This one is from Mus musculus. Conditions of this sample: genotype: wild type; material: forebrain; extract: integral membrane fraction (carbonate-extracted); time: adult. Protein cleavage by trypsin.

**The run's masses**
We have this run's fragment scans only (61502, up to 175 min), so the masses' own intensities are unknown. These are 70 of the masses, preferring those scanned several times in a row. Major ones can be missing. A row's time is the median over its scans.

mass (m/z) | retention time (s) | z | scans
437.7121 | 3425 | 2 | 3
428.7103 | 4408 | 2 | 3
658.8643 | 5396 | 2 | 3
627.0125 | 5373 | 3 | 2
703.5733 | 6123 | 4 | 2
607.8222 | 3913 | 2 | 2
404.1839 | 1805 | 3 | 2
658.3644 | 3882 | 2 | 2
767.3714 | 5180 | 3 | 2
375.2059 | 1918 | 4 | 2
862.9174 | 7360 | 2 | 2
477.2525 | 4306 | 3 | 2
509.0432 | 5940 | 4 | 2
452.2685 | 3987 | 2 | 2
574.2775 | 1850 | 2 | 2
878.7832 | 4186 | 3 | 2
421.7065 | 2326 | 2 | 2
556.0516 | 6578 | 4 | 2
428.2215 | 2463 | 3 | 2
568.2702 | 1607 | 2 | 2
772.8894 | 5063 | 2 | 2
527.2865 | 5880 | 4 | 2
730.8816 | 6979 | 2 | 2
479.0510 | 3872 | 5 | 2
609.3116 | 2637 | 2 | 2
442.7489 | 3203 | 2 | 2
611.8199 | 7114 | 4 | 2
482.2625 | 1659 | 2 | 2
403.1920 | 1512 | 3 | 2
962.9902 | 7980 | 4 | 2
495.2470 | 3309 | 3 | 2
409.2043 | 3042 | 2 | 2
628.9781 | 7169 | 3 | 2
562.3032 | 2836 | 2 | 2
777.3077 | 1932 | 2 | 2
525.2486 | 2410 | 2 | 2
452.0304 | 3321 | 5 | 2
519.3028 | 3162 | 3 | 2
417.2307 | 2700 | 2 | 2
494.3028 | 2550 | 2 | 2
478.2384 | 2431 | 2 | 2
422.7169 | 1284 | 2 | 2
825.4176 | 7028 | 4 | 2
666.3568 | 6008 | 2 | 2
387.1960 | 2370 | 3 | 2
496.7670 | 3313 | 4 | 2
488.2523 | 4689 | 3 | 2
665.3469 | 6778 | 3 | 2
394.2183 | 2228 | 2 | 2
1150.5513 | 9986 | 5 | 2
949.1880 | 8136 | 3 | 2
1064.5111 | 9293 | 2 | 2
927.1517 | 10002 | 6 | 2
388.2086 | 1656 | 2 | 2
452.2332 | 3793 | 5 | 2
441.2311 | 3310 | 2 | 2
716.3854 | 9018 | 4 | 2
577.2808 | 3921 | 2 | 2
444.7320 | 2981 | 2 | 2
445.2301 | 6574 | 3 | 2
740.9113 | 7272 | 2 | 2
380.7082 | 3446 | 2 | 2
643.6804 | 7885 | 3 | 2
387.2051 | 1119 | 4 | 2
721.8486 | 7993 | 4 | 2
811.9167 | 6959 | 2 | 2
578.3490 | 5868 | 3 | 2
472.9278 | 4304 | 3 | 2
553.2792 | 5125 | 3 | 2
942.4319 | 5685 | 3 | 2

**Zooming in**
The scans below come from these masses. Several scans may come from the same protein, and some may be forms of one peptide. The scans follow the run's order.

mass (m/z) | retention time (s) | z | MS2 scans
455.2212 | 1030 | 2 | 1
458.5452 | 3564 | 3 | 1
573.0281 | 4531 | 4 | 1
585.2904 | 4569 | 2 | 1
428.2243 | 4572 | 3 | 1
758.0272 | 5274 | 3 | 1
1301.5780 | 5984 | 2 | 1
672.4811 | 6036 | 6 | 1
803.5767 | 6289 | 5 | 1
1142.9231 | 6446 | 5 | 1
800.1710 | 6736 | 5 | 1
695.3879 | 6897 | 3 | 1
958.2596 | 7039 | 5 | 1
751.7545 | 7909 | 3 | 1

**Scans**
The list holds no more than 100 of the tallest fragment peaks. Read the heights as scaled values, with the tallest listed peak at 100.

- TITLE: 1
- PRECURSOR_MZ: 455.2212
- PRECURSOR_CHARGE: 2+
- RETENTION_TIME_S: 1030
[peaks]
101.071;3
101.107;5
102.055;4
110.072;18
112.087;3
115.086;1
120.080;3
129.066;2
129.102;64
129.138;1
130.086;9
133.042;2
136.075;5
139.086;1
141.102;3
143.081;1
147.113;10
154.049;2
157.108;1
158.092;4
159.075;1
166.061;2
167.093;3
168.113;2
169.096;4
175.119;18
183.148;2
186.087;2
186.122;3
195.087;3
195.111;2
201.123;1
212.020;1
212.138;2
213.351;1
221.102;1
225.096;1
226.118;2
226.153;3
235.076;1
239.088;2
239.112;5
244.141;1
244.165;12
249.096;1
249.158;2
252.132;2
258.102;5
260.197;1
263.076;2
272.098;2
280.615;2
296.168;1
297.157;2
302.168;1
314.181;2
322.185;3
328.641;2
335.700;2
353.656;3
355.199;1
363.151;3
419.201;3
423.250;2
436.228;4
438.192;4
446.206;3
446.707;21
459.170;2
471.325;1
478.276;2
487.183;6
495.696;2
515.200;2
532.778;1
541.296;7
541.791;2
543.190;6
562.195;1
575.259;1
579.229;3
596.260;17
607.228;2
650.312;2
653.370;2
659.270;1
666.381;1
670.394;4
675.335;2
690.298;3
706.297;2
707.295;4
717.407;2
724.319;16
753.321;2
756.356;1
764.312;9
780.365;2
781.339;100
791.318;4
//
Candidate: KGQC(cam)NFR, probability 0.99
From: Neural cell adhesion molecule L1 (L1cam, P11627)
Assignments: 101.071 (imm(Q)); 101.107 (a1); 112.087 (imm(R-NH3)); 120.080 (imm(F)); 133.042 (imm(C(cam))); 157.108 (y1-H2O); 158.092 (y1-NH3); 168.113 (b2-H2O); 169.096 (b2-NH3); 175.119 (y1); 186.087 (internal-GQ); 186.122 (b2); 296.168 (b3-H2O); 297.157 (b3-NH3); 314.181 (b3); 322.185 (y2); 419.201 (y3-NH3); 436.228 (y3); 446.707 (p-NH3 2+); 579.229 (y4-NH3); 596.260 (y4); 707.295 (y5-NH3); 724.319 (y5); 764.312 (y6-NH3); 781.339 (y6)

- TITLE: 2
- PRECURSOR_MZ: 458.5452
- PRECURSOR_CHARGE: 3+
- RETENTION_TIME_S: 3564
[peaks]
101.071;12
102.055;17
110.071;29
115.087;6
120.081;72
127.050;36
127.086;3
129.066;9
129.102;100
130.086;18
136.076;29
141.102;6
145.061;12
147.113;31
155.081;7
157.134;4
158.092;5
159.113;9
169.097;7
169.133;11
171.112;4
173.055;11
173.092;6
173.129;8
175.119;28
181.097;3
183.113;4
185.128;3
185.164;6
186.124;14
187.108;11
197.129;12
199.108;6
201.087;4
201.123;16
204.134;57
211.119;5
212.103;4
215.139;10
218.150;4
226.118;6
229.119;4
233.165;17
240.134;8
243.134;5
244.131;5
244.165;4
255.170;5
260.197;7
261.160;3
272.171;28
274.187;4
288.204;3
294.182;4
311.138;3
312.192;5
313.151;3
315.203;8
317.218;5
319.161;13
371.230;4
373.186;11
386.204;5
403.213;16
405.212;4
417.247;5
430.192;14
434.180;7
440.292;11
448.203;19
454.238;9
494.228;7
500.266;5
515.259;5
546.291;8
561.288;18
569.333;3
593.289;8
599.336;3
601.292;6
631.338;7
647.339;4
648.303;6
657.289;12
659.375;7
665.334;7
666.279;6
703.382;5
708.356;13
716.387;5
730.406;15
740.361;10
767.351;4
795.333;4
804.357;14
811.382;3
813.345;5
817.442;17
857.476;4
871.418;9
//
Candidate: GDSDKYFIEDGK, probability 0.99
From: Neural cell adhesion molecule L1 (L1cam, P11627)
Assignments: 102.055 (imm(E)); 120.081 (imm(F)); 129.102 (y1-H2O); 130.086 (y1-NH3); 136.076 (imm(Y)); 145.061 (a2); 147.113 (y1); 173.055 (b2); 186.124 (y2-H2O); 187.108 (y2-NH3); 204.134 (y2); 319.161 (y3); 430.192 (y4-H2O); 448.203 (y4); 494.228 (internal-SDKY); 500.266 (y8 2+); 561.288 (y5); 601.292 (y10 2+); 666.279 (b6); 708.356 (y6); 795.333 (b7-H2O); 813.345 (b7); 871.418 (y7)

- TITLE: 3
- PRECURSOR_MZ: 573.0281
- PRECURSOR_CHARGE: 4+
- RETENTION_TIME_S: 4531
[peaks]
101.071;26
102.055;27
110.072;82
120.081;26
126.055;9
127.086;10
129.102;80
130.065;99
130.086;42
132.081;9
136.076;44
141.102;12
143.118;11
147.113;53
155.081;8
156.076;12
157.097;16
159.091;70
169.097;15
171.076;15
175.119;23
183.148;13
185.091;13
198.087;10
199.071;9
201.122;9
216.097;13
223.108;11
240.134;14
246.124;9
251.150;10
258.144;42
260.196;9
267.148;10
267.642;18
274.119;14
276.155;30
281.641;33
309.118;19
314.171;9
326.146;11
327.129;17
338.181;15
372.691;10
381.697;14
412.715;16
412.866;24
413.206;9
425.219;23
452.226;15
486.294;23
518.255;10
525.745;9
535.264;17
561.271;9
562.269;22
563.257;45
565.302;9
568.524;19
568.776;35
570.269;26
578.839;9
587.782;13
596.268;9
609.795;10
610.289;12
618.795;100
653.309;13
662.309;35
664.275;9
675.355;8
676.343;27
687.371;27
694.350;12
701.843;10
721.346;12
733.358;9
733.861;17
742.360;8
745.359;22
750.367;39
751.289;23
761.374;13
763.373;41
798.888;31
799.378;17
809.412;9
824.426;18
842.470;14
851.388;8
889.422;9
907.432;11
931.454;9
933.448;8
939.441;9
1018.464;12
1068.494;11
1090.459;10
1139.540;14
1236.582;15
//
Candidate: QSQVHLSWSPAEDHNSPIEK, probability 0.99
From: Neural cell adhesion molecule L1 (L1cam, P11627)
Assignments: 101.071 (a1); 102.055 (imm(E)); 110.072 (imm(H)); 129.102 (y1-H2O); 130.086 (y1-NH3); 141.102 (internal-PA-CO); 147.113 (y1); 157.097 (internal-SP-CO); 159.091 (imm(W)); 169.097 (internal-PA); 185.091 (internal-SP); 198.087 (b2-H2O); 199.071 (b2-NH3); 201.122 (internal-LS); 216.097 (b2); 246.124 (internal-SW-CO); 251.150 (internal-HL); 258.144 (y2-H2O); 274.119 (internal-SW); 276.155 (y2); 281.641 (b5-H2O 2+); 326.146 (b3-H2O); 327.129 (b3-NH3); 338.181 (b6-H2O 2+); 381.697 (b7-H2O 2+); 412.715 (y7 2+); 412.866 (y11 3+); 452.226 (internal-SQVH); 486.294 (y4); 518.255 (b9-H2O 2+); 525.745 (y9-H2O 2+); 562.269 (b5-H2O); 563.257 (b5-NH3); 568.524 (p-H2O 4+); 568.776 (p-NH3 4+); 570.269 (y10 2+); 609.795 (y11-H2O 2+); 618.795 (y11 2+); 653.309 (y12-H2O 2+); 662.309 (y12 2+); 675.355 (b6-H2O); 676.343 (b6-NH3); 687.371 (y6); 763.373 (b7-NH3); 824.426 (y7); 1068.494 (y9); 1139.540 (y10); 1236.582 (y11)

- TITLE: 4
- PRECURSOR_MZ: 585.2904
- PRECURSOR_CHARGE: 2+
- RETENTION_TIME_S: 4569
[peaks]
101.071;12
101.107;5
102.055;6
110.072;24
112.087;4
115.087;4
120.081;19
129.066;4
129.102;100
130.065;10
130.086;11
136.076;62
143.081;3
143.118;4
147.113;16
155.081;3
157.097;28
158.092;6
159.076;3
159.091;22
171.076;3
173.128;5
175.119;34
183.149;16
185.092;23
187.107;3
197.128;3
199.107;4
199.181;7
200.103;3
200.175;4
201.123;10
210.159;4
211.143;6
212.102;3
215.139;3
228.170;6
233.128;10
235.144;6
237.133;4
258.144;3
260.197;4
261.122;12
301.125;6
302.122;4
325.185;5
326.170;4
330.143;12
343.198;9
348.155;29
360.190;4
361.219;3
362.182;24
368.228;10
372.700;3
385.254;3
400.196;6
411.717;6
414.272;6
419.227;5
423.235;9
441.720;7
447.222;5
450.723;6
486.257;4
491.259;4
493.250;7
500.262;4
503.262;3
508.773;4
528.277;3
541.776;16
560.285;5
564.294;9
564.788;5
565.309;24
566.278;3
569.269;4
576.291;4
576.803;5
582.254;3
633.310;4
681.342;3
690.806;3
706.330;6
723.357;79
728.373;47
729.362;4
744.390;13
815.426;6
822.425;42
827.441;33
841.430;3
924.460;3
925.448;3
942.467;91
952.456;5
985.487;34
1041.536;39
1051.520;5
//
Candidate: SPYVHYTFR, probability 0.99
From: Neural cell adhesion molecule L1 (L1cam, P11627)
Assignments: 110.072 (imm(H)); 112.087 (imm(R-NH3)); 120.081 (imm(F)); 136.076 (imm(Y)); 157.097 (a2); 158.092 (y1-NH3); 175.119 (y1); 185.092 (b2); 330.143 (b3-H2O); 348.155 (b3); 360.190 (internal-PYV); 362.182 (y5 2+); 400.196 (internal-YVH); 411.717 (y6 2+); 419.227 (a4); 423.235 (y3); 447.222 (b4); 493.250 (y7 2+); 541.776 (y8 2+); 569.269 (y4-NH3); 576.291 (p-H2O 2+); 706.330 (y5-NH3); 723.357 (y5); 822.425 (y6); 985.487 (y7)

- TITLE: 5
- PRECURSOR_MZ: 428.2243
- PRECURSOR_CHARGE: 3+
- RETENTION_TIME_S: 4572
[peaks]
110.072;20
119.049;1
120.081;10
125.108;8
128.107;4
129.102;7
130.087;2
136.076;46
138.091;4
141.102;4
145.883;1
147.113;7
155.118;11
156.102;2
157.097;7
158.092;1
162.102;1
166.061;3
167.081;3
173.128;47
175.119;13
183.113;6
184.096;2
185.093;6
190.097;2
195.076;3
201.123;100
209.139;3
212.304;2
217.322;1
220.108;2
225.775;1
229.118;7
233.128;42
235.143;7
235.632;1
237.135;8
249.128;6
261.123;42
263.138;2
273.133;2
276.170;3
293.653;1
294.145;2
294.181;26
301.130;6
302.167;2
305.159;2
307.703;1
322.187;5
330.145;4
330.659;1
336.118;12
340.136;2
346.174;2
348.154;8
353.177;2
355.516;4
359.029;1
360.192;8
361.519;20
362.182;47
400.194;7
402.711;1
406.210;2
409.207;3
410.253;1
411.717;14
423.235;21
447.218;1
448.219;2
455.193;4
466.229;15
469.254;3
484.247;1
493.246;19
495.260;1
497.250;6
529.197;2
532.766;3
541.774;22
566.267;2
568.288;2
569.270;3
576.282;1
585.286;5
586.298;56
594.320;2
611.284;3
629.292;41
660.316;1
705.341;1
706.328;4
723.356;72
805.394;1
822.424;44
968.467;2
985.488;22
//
Against scan 4, this peptide measures about 113.08 Da heavier. Shared peaks include scan 4's y3, y5, y5 2+, y6, y6 2+, y7, y7 2+ and y8 2+.
Candidate: LSPYVHYTFR, probability 0.99
From: Neural cell adhesion molecule L1 (L1cam, P11627)
Assignments: 110.072 (imm(H)); 120.081 (imm(F)); 136.076 (imm(Y)); 157.097 (internal-SP-CO); 158.092 (y1-NH3); 167.081 (internal-SP-H2O); 173.128 (a2); 175.119 (y1); 183.113 (b2-H2O); 185.093 (internal-SP); 201.123 (b2); 209.139 (internal-VH-CO); 233.128 (internal-PY-CO); 235.143 (internal-YV-CO); 237.135 (internal-VH); 261.123 (internal-PY); 263.138 (internal-YV); 273.133 (internal-HY-CO); 293.653 (y4 2+); 301.130 (internal-HY); 305.159 (y2-NH3); 322.187 (y2); 330.145 (internal-SPY-H2O); 348.154 (internal-SPY); 353.177 (y5-H2O 2+); 360.192 (internal-PYV); 361.519 (y8 3+); 362.182 (y5 2+); 400.194 (internal-YVH); 402.711 (y6-H2O 2+); 406.210 (y3-NH3); 411.717 (y6 2+); 423.235 (y3); 484.247 (y7-H2O 2+); 493.246 (y7 2+); 497.250 (internal-PYVH); 532.766 (y8-H2O 2+); 541.774 (y8 2+); 568.288 (y4-H2O); 569.270 (y4-NH3); 576.282 (y9-H2O 2+); 585.286 (y9 2+); 586.298 (y4); 660.316 (internal-PYVHY); 705.341 (y5-H2O); 706.328 (y5-NH3); 723.356 (y5); 805.394 (y6-NH3); 822.424 (y6); 968.467 (y7-NH3); 985.488 (y7)

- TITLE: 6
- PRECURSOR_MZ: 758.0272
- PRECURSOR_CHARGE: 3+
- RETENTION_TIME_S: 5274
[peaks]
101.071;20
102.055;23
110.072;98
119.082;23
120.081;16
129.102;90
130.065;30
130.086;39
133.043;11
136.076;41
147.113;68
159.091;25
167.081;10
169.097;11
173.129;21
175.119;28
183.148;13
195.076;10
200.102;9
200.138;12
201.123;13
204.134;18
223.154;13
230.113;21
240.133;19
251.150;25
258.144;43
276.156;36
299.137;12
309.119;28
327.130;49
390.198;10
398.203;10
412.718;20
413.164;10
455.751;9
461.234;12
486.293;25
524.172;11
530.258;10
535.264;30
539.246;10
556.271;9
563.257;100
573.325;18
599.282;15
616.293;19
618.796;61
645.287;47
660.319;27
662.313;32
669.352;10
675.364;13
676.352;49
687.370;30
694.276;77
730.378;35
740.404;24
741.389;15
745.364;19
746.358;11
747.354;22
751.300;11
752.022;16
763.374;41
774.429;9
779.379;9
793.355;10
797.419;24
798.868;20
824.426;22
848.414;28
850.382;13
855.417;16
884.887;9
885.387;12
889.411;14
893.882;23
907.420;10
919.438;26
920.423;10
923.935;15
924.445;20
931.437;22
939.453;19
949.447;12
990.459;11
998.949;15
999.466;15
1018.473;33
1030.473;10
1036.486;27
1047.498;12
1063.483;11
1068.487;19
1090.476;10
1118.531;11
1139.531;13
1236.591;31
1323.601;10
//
Against scan 3, the neutral mass is about 17.02 Da lighter. Shared peaks include scan 3's y6, y7, y7 2+, y9, y10, y11, y11 2+ and y12 2+.
Candidate: (pyro)-QSQVHLSWSPAEDHNSPIEK, probability 0.99
From: Neural cell adhesion molecule L1 (L1cam, P11627)
Assignments: 101.071 (imm(Q)); 102.055 (imm(E)); 110.072 (imm(H)); 129.102 (y1-H2O); 130.086 (y1-NH3); 147.113 (y1); 159.091 (imm(W)); 169.097 (internal-PA); 173.129 (internal-LS-CO); 201.123 (internal-LS); 223.154 (internal-HL-CO); 251.150 (internal-HL); 258.144 (y2-H2O); 276.156 (y2); 299.137 (a3); 309.119 (b3-H2O); 327.130 (b3); 412.718 (y7 2+); 413.164 (internal-PAED); 486.293 (y4); 535.264 (a5); 563.257 (b5); 573.325 (y5); 618.796 (y11 2+); 662.313 (y12 2+); 669.352 (y6-H2O); 687.370 (y6); 745.364 (b7-H2O); 752.022 (p-H2O 3+); 763.374 (b7); 793.355 (b14 2+); 798.868 (y14 2+); 824.426 (y7); 850.382 (b15 2+); 855.417 (y15 2+); 884.887 (b16-H2O 2+); 885.387 (b16-NH3 2+); 923.935 (y16 2+); 924.445 (y16 2+ 13C); 931.437 (b8-H2O); 939.453 (y8); 949.447 (b8); 1018.473 (b9-H2O); 1036.486 (b9); 1063.483 (b19 2+); 1068.487 (y9); 1139.531 (y10); 1236.591 (y11)
Likely co-fragmented peptide: QVQEAIAGISSAAQATSPTDEAK (3+, m/z 758.38): 556.271 (b5); 660.319 (y6); 747.354 (y7); 797.419 (b8); 919.438 (y9); 1047.498 (y10); 1118.531 (y11)

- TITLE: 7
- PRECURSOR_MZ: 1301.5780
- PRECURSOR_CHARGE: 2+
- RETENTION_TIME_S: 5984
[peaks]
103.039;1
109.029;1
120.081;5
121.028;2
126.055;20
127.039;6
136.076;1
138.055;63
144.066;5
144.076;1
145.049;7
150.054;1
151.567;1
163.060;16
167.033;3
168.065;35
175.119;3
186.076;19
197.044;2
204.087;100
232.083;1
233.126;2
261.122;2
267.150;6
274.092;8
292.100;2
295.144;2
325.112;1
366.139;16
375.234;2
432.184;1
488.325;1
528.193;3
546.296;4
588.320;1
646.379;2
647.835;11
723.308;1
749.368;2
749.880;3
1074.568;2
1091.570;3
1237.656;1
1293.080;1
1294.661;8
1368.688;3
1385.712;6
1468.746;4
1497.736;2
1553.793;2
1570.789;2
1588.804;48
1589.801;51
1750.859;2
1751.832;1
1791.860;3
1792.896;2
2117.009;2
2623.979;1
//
Candidate: FFPYANGTLSIR carrying about 1216 Da of N-glycan of unsettled composition, probability 0.90
From: Neural cell adhesion molecule L1 (L1cam, P11627)
Assignments: 120.081 (imm(F)); 136.076 (imm(Y)); 138.055 (ox HexNAc fragment); 144.066 (ox HexNAc fragment); 168.065 (ox HexNAc-2H2O); 175.119 (y1); 186.076 (ox HexNAc-H2O); 204.087 (ox HexNAc); 233.126 (internal-PY-CO); 261.122 (internal-PY); 267.150 (a2); 295.144 (b2); 366.139 (ox HexHexNAc); 375.234 (y3); 488.325 (y4); 528.193 (ox Hex2HexNAc); 546.296 (y10 2+); 646.379 (y6); 723.308 (b6-NH3); 1074.568 (y10-NH3); 1091.570 (y10); 1385.712 (Y0); 1588.804 (Y1); 1589.801 (Y1 13C); 1791.860 (Y2)

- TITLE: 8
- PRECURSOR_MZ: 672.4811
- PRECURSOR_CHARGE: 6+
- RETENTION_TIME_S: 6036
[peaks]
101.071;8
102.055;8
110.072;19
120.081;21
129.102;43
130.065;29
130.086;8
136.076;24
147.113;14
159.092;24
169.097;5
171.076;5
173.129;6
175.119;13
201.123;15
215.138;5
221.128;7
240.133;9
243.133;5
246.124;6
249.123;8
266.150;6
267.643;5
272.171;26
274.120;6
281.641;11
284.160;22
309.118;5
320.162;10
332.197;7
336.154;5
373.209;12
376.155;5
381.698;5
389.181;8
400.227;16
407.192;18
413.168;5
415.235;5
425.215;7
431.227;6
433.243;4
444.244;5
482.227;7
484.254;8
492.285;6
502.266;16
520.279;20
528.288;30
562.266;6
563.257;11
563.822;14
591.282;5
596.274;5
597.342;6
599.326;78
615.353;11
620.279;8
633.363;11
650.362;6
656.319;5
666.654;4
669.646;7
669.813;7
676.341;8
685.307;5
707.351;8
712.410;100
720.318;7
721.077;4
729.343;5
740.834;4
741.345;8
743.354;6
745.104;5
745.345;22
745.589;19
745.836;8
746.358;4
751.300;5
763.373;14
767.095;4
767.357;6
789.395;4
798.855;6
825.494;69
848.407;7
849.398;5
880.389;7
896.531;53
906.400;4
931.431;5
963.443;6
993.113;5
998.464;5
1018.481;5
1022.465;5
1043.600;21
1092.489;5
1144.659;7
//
Candidate: QSQVHLSWSPAEDHNSPIEKYDIEFEDKEM(ox)APEK, probability 0.90
From: Neural cell adhesion molecule L1 (L1cam, P11627)
Assignments: 101.071 (a1); 102.055 (imm(E)); 110.072 (imm(H)); 120.081 (imm(F)); 129.102 (y1-H2O); 130.086 (y1-NH3); 136.076 (imm(Y)); 147.113 (y1); 159.092 (imm(W)); 281.641 (b5-H2O 2+); 373.209 (y3); 381.698 (b7-H2O 2+); 407.192 (internal-KYD); 413.168 (internal-PAED); 425.215 (b4-H2O); 444.244 (y4); 482.227 (y8 2+); 562.266 (b5-H2O); 563.257 (b5-NH3); 591.282 (y5); 620.279 (y10 2+); 656.319 (y6-CH4SO); 669.646 (p-NH3 6+); 669.813 (p-NH3 6+ 13C); 676.341 (b6-NH3); 720.318 (y6); 741.345 (y12 2+); 763.373 (b7-NH3); 798.855 (y13 2+); 848.407 (y7); 880.389 (y14 2+); 963.443 (y8); 993.113 (y25 3+); 998.464 (b18-H2O 2+); 1092.489 (y9)
Likely co-fragmented peptide: LSTFAILAQQPR (2+, m/z 672.89): 175.119 (y1); 201.123 (b2); 272.171 (y2); 400.227 (y3); 520.279 (b5); 528.288 (y4); 599.326 (y5); 633.363 (b6); 712.410 (y6); 825.494 (y7); 896.531 (y8); 1043.600 (y9)

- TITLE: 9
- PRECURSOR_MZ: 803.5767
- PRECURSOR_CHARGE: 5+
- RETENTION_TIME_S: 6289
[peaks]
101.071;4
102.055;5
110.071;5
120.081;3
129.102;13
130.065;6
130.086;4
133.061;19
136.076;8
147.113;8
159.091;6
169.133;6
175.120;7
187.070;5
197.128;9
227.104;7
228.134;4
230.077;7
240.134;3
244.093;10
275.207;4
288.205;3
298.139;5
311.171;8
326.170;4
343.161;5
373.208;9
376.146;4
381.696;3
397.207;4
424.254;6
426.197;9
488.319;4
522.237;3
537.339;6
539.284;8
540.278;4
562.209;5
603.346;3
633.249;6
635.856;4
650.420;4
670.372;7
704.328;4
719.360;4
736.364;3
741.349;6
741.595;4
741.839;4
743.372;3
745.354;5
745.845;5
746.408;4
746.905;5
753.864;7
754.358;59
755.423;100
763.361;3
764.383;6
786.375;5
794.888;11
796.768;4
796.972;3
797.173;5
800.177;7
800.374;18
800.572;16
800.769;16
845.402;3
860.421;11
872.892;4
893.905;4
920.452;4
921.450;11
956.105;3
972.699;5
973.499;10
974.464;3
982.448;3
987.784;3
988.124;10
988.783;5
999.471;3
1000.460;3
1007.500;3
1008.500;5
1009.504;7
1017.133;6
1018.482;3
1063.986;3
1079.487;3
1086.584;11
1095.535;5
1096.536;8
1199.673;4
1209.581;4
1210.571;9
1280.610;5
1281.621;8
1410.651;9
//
Against scan 8, this peptide measures about 16.00 Da lighter. The peaks in common include that scan's y1 and y3. Shifted by that mass, divided by the ion's charge: scan 8's y6 to 704.328, y25 3+ to 987.784.
Candidate: QSQVHLSWSPAEDHNSPIEKYDIEFEDKEMAPEK, probability 0.60 / none of these, probability 0.40
From: Neural cell adhesion molecule L1 (L1cam, P11627), if the peptide is right
Assignments: 101.071 (a1); 102.055 (imm(E)); 110.071 (imm(H)); 120.081 (imm(F)); 129.102 (y1-H2O); 130.086 (y1-NH3); 136.076 (imm(Y)); 147.113 (y1); 159.091 (imm(W)); 373.208 (y3); 381.696 (b7-H2O 2+); 426.197 (b4-NH3); 704.328 (y6); 763.361 (b7-NH3); 800.177 (p-NH3 5+); 800.374 (p-NH3 5+ 13C); 800.572 (p-NH3 5+ 13C2); 800.769 (p-NH3 5+ 13C3); 893.905 (b16-NH3 2+); 987.784 (y25 3+); 988.124 (y25 3+ 13C)

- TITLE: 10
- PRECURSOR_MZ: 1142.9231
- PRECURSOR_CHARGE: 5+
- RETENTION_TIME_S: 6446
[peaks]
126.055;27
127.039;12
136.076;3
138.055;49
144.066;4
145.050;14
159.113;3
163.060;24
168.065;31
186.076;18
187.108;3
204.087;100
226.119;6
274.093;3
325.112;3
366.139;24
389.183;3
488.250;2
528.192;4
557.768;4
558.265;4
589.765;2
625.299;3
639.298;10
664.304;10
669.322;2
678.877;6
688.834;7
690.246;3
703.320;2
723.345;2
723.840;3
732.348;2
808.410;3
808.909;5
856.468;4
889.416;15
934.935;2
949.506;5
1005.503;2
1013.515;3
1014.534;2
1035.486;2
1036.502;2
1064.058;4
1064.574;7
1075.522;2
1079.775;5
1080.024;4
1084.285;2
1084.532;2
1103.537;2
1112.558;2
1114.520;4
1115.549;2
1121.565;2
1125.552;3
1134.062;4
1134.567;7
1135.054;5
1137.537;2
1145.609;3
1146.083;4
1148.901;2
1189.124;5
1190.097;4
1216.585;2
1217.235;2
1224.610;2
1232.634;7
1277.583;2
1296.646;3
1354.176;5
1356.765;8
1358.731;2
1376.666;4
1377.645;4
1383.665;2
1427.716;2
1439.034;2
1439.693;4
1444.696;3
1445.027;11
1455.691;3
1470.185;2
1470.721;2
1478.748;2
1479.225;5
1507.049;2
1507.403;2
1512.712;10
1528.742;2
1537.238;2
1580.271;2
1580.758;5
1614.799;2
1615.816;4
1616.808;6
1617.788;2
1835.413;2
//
Candidate: VSPDHQPQPQYVSYN(HexNAc2Hex6)QSSYTQWNLQPDTKYEIHLIK, probability 0.90
From: Neural cell adhesion molecule L1 (L1cam, P11627)
Assignments: 136.076 (imm(Y)); 138.055 (ox HexNAc fragment); 144.066 (ox HexNAc fragment); 159.113 (a2); 168.065 (ox HexNAc-2H2O); 186.076 (ox HexNAc-H2O); 187.108 (b2); 204.087 (ox HexNAc); 226.119 (internal-QP); 366.139 (ox HexHexNAc); 389.183 (internal-PQY); 488.250 (internal-PQYV); 528.192 (ox Hex2HexNAc); 557.768 (b10 2+); 558.265 (b10 2+ 13C); 639.298 (b11 2+); 664.304 (b6); 678.877 (y11 2+); 688.834 (b12 2+); 703.320 (internal-PDHQPQ); 723.345 (b13-H2O 2+); 723.840 (b13-NH3 2+); 732.348 (b13 2+); 856.468 (y14 2+); 889.416 (b8); 934.935 (b16 2+); 949.506 (y15 2+); 1064.058 (y17 2+); 1114.520 (b10); 1134.567 (Y1 4+); 1145.609 (y18 2+); 1189.124 (y19 2+); 1232.634 (y20 2+); 1277.583 (b11); 1296.646 (y21 2+); 1356.765 (y11); 1376.666 (b12); 1444.696 (Y0 3+); 1445.027 (Y0 3+ 13C); 1470.185 (y24-NH3 2+); 1478.748 (y24 2+)

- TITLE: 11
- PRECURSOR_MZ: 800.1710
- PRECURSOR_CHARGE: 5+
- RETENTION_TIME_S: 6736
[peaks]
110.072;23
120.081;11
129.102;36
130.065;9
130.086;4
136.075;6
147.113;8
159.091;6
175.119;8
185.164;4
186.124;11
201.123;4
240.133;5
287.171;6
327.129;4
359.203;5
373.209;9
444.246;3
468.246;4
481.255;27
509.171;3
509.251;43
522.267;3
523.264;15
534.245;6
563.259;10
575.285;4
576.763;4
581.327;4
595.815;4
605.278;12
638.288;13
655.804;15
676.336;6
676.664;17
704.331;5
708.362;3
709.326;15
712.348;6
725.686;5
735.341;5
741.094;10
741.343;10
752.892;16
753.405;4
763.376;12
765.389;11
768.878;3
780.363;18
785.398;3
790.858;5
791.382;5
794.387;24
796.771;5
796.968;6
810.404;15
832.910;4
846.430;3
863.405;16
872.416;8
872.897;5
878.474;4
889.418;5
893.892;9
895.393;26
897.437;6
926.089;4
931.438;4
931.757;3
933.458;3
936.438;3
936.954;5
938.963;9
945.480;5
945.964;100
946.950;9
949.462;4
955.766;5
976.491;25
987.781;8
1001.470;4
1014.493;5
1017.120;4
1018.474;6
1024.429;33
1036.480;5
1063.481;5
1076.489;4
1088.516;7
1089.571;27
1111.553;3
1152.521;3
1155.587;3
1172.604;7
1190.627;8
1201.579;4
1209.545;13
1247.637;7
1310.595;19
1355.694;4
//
Relative to scan 6, this peptide measures about 1724.76 Da heavier. Recurring here: that scan's b3, b5, b7, b8, b9, b19 2+ and y1.
Candidate: (pyro)-QSQVHLSWSPAEDHNSPIEKYDIEFEDKEMAPEK, probability 0.90
From: Neural cell adhesion molecule L1 (L1cam, P11627)
Assignments: 110.072 (imm(H)); 120.081 (imm(F)); 129.102 (y1-H2O); 130.086 (y1-NH3); 136.075 (imm(Y)); 147.113 (y1); 159.091 (imm(W)); 327.129 (b3); 373.209 (y3); 444.246 (y4); 563.259 (b5); 575.285 (y5); 676.336 (b6); 704.331 (y6); 709.326 (b19 3+); 763.376 (b7); 790.858 (y13 2+); 796.771 (p-NH3 5+); 796.968 (p-NH3 5+ 13C); 893.892 (b16 2+); 931.438 (b8-H2O); 931.757 (y23 3+); 936.438 (y15 2+); 949.462 (b8); 987.781 (y25 3+); 1018.474 (b9-H2O); 1036.480 (b9); 1063.481 (b19 2+); 1076.489 (y9)

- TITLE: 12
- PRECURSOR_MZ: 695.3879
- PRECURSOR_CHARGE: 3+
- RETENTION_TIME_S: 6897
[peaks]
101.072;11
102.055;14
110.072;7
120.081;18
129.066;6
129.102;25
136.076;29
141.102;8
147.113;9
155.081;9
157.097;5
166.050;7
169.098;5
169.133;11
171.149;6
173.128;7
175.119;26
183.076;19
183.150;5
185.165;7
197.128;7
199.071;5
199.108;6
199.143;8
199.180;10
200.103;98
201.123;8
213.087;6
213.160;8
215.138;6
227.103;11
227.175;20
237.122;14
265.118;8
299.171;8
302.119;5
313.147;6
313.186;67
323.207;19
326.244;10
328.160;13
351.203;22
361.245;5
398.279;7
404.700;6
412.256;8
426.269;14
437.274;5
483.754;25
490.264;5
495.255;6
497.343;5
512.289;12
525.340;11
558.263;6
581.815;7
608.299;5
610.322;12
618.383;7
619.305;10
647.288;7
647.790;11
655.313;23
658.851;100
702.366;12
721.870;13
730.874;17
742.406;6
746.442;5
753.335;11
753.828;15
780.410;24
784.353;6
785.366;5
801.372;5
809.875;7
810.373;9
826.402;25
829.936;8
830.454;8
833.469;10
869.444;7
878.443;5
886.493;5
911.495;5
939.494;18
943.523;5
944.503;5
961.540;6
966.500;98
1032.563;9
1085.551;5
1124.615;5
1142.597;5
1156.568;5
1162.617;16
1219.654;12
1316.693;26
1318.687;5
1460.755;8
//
Candidate: AQLLVVGSPGPVPHLELSDR, probability 0.99
From: Neural cell adhesion molecule L1 (L1cam, P11627)
Assignments: 101.072 (imm(Q)); 102.055 (imm(E)); 110.072 (imm(H)); 129.102 (internal-VG-CO); 155.081 (internal-PG); 157.097 (internal-VG); 169.133 (internal-PV-CO); 171.149 (internal-VV-CO); 173.128 (internal-LS-CO); 175.119 (y1); 183.076 (b2-NH3); 185.165 (internal-LV-CO); 197.128 (internal-PV); 199.143 (internal-VV); 199.180 (internal-LL-CO); 200.103 (b2); 201.123 (internal-LS); 213.160 (internal-LV); 227.175 (internal-LL); 237.122 (y4-NH3 2+); 313.186 (b3); 326.244 (internal-LLV); 351.203 (internal-PGPV); 398.279 (a4); 426.269 (b4); 483.754 (y8 2+); 490.264 (y4); 497.343 (a5); 525.340 (b5); 581.815 (y10 2+); 610.322 (y11 2+); 619.305 (y5); 658.851 (y12 2+); 702.366 (y13 2+); 721.870 (y14-H2O 2+); 730.874 (y14 2+); 780.410 (y15 2+); 829.936 (y16 2+); 869.444 (y7); 886.493 (y17 2+); 966.500 (y8); 1162.617 (y10); 1219.654 (y11); 1316.693 (y12); 1460.755 (y14)

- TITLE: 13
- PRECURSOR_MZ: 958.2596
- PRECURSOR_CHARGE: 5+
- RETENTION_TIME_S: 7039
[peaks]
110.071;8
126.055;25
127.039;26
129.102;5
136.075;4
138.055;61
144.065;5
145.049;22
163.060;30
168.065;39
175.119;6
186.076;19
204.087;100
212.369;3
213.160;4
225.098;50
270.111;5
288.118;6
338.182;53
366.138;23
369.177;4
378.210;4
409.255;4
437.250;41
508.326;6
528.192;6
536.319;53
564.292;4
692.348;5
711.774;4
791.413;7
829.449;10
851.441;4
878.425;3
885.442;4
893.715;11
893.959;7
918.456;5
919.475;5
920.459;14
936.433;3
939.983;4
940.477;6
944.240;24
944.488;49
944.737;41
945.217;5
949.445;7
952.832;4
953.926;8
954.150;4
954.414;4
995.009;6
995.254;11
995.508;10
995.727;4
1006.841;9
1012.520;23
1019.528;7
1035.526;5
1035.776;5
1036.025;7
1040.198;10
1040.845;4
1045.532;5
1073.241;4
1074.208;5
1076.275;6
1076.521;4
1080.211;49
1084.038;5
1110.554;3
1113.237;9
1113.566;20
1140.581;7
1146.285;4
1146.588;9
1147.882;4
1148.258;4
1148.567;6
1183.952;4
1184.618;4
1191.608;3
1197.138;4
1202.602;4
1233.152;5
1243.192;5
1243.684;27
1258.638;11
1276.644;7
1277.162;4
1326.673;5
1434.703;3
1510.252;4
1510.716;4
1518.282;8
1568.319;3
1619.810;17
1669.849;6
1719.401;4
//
Candidate: SHIVVPAN(HexNAc2Hex5)TTSAILSGLRPYSSYHVEVQAFNGR, probability 0.90
From: Neural cell adhesion molecule L1 (L1cam, P11627)
Assignments: 110.071 (imm(H)); 136.075 (imm(Y)); 138.055 (ox HexNAc fragment); 144.065 (ox HexNAc fragment); 168.065 (ox HexNAc-2H2O); 175.119 (y1); 186.076 (ox HexNAc-H2O); 204.087 (ox HexNAc); 213.160 (internal-IV); 225.098 (b2); 338.182 (b3); 366.138 (ox HexHexNAc); 409.255 (a4); 437.250 (b4); 508.326 (a5); 528.192 (ox Hex2HexNAc); 536.319 (b5); 564.292 (y5); 692.348 (y6); 791.413 (y7); 851.441 (b24 3+); 918.456 (y25 3+); 920.459 (y8); 944.240 (Y1 4+); 944.488 (Y1 4+ 13C); 944.737 (Y1 4+ 13C2); 995.009 (Y2 4+); 995.254 (Y2 4+ 13C); 995.508 (Y2 4+ 13C2); 1012.520 (y28 3+); 1019.528 (y9); 1035.526 (Y3 4+); 1035.776 (Y3 4+ 13C); 1036.025 (Y3 4+ 13C2); 1045.532 (y29 3+); 1084.038 (y19 2+); 1140.581 (y20 2+); 1197.138 (y21 2+); 1258.638 (Y1 3+); 1276.644 (b24 2+); 1326.673 (y24 2+); 1518.282 (y28 2+)

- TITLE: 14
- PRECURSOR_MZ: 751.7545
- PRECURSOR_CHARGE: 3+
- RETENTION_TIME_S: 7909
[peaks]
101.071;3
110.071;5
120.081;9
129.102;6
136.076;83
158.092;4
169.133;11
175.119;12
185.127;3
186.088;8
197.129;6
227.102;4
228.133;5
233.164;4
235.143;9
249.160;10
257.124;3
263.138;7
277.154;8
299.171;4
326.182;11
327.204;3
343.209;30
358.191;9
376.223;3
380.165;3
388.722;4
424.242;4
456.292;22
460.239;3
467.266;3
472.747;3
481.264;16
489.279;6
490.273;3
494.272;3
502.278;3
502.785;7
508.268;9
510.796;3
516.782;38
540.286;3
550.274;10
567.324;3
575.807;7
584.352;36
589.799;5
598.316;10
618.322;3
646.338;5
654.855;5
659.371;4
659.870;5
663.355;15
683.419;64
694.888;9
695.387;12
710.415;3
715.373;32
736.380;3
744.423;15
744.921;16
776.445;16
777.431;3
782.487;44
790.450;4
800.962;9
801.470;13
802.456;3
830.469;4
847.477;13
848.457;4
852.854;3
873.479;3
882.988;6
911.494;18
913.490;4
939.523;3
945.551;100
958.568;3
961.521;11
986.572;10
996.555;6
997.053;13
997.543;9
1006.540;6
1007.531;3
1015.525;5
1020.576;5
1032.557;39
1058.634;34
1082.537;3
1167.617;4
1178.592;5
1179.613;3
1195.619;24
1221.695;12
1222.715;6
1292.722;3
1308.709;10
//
Candidate: NQHGLLLANAYIYVVQLPAR, probability 0.99
From: Neural cell adhesion molecule L1 (L1cam, P11627)
Assignments: 101.071 (imm(Q)); 110.071 (imm(H)); 136.076 (imm(Y)); 158.092 (y1-NH3); 175.119 (y1); 185.127 (internal-LA); 186.088 (internal-AN); 228.133 (internal-VQ); 235.143 (internal-YV-CO); 249.160 (internal-YI-CO); 257.124 (internal-ANA); 263.138 (internal-YV); 277.154 (internal-YI); 299.171 (internal-LAN); 326.182 (y3-NH3); 327.204 (internal-VVQ); 343.209 (y3); 376.223 (internal-IYV); 380.165 (b3); 388.722 (b7 2+); 424.242 (b8 2+); 456.292 (y4); 472.747 (b9-NH3 2+); 481.264 (b9 2+); 508.268 (b10-NH3 2+); 516.782 (b10 2+); 550.274 (b5); 567.324 (y5-NH3); 584.352 (y5); 589.799 (b11-NH3 2+); 598.316 (b11 2+); 654.855 (b12 2+); 663.355 (b6); 683.419 (y6); 736.380 (b13 2+); 776.445 (b7); 782.487 (y7); 847.477 (b8); 945.551 (y8); 961.521 (b9); 1015.525 (b10-NH3); 1032.557 (b10); 1058.634 (y9); 1178.592 (b11-NH3); 1195.619 (b11); 1221.695 (y10); 1308.709 (b12)
Likely co-fragmented peptide: RLTLPEYLPPHAVIYIDVPVPEVQSR (4+, m/z 751.17): 489.279 (y4); 618.322 (y5); 710.415 (b6); 715.373 (y6); 873.479 (b7); 911.494 (y8); 986.572 (b8)

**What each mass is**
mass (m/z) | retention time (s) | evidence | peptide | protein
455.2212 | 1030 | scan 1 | KGQC(cam)NFR | L1cam
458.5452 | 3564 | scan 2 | GDSDKYFIEDGK | L1cam
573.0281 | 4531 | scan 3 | QSQVHLSWSPAEDHNSPIEK | L1cam
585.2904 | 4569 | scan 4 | SPYVHYTFR | L1cam
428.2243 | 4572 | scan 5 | LSPYVHYTFR | L1cam
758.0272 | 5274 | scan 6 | (pyro)-QSQVHLSWSPAEDHNSPIEK | L1cam
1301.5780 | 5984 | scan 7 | FFPYANGTLSIR, glycosylated (about 1216 Da of glycan, composition uncertain) | L1cam
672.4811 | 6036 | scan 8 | QSQVHLSWSPAEDHNSPIEKYDIEFEDKEM(ox)APEK | L1cam
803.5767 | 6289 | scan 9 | QSQVHLSWSPAEDHNSPIEKYDIEFEDKEMAPEK (uncertain) | L1cam, if the peptide is right
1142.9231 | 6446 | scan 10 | VSPDHQPQPQYVSYN(HexNAc2Hex6)QSSYTQWNLQPDTKYEIHLIK | L1cam
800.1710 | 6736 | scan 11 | (pyro)-QSQVHLSWSPAEDHNSPIEKYDIEFEDKEMAPEK | L1cam
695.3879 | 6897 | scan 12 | AQLLVVGSPGPVPHLELSDR | L1cam
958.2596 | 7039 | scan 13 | SHIVVPAN(HexNAc2Hex5)TTSAILSGLRPYSSYHVEVQAFNGR | L1cam
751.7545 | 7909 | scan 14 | NQHGLLLANAYIYVVQLPAR | L1cam

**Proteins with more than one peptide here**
- Scans 1, 2, 3, 4, 5, 6, 7, 8, 10, 11, 12, 13 and 14: 11 peptides of Neural cell adhesion molecule L1 (L1cam, P11627). These scans cover residues 407-426, 473-484, 563-574, 603-622, 627-660, 678-687, 868-900, 1040-1046 and 1059-1094 of its 1260 residues. Scan 9 may belong here too.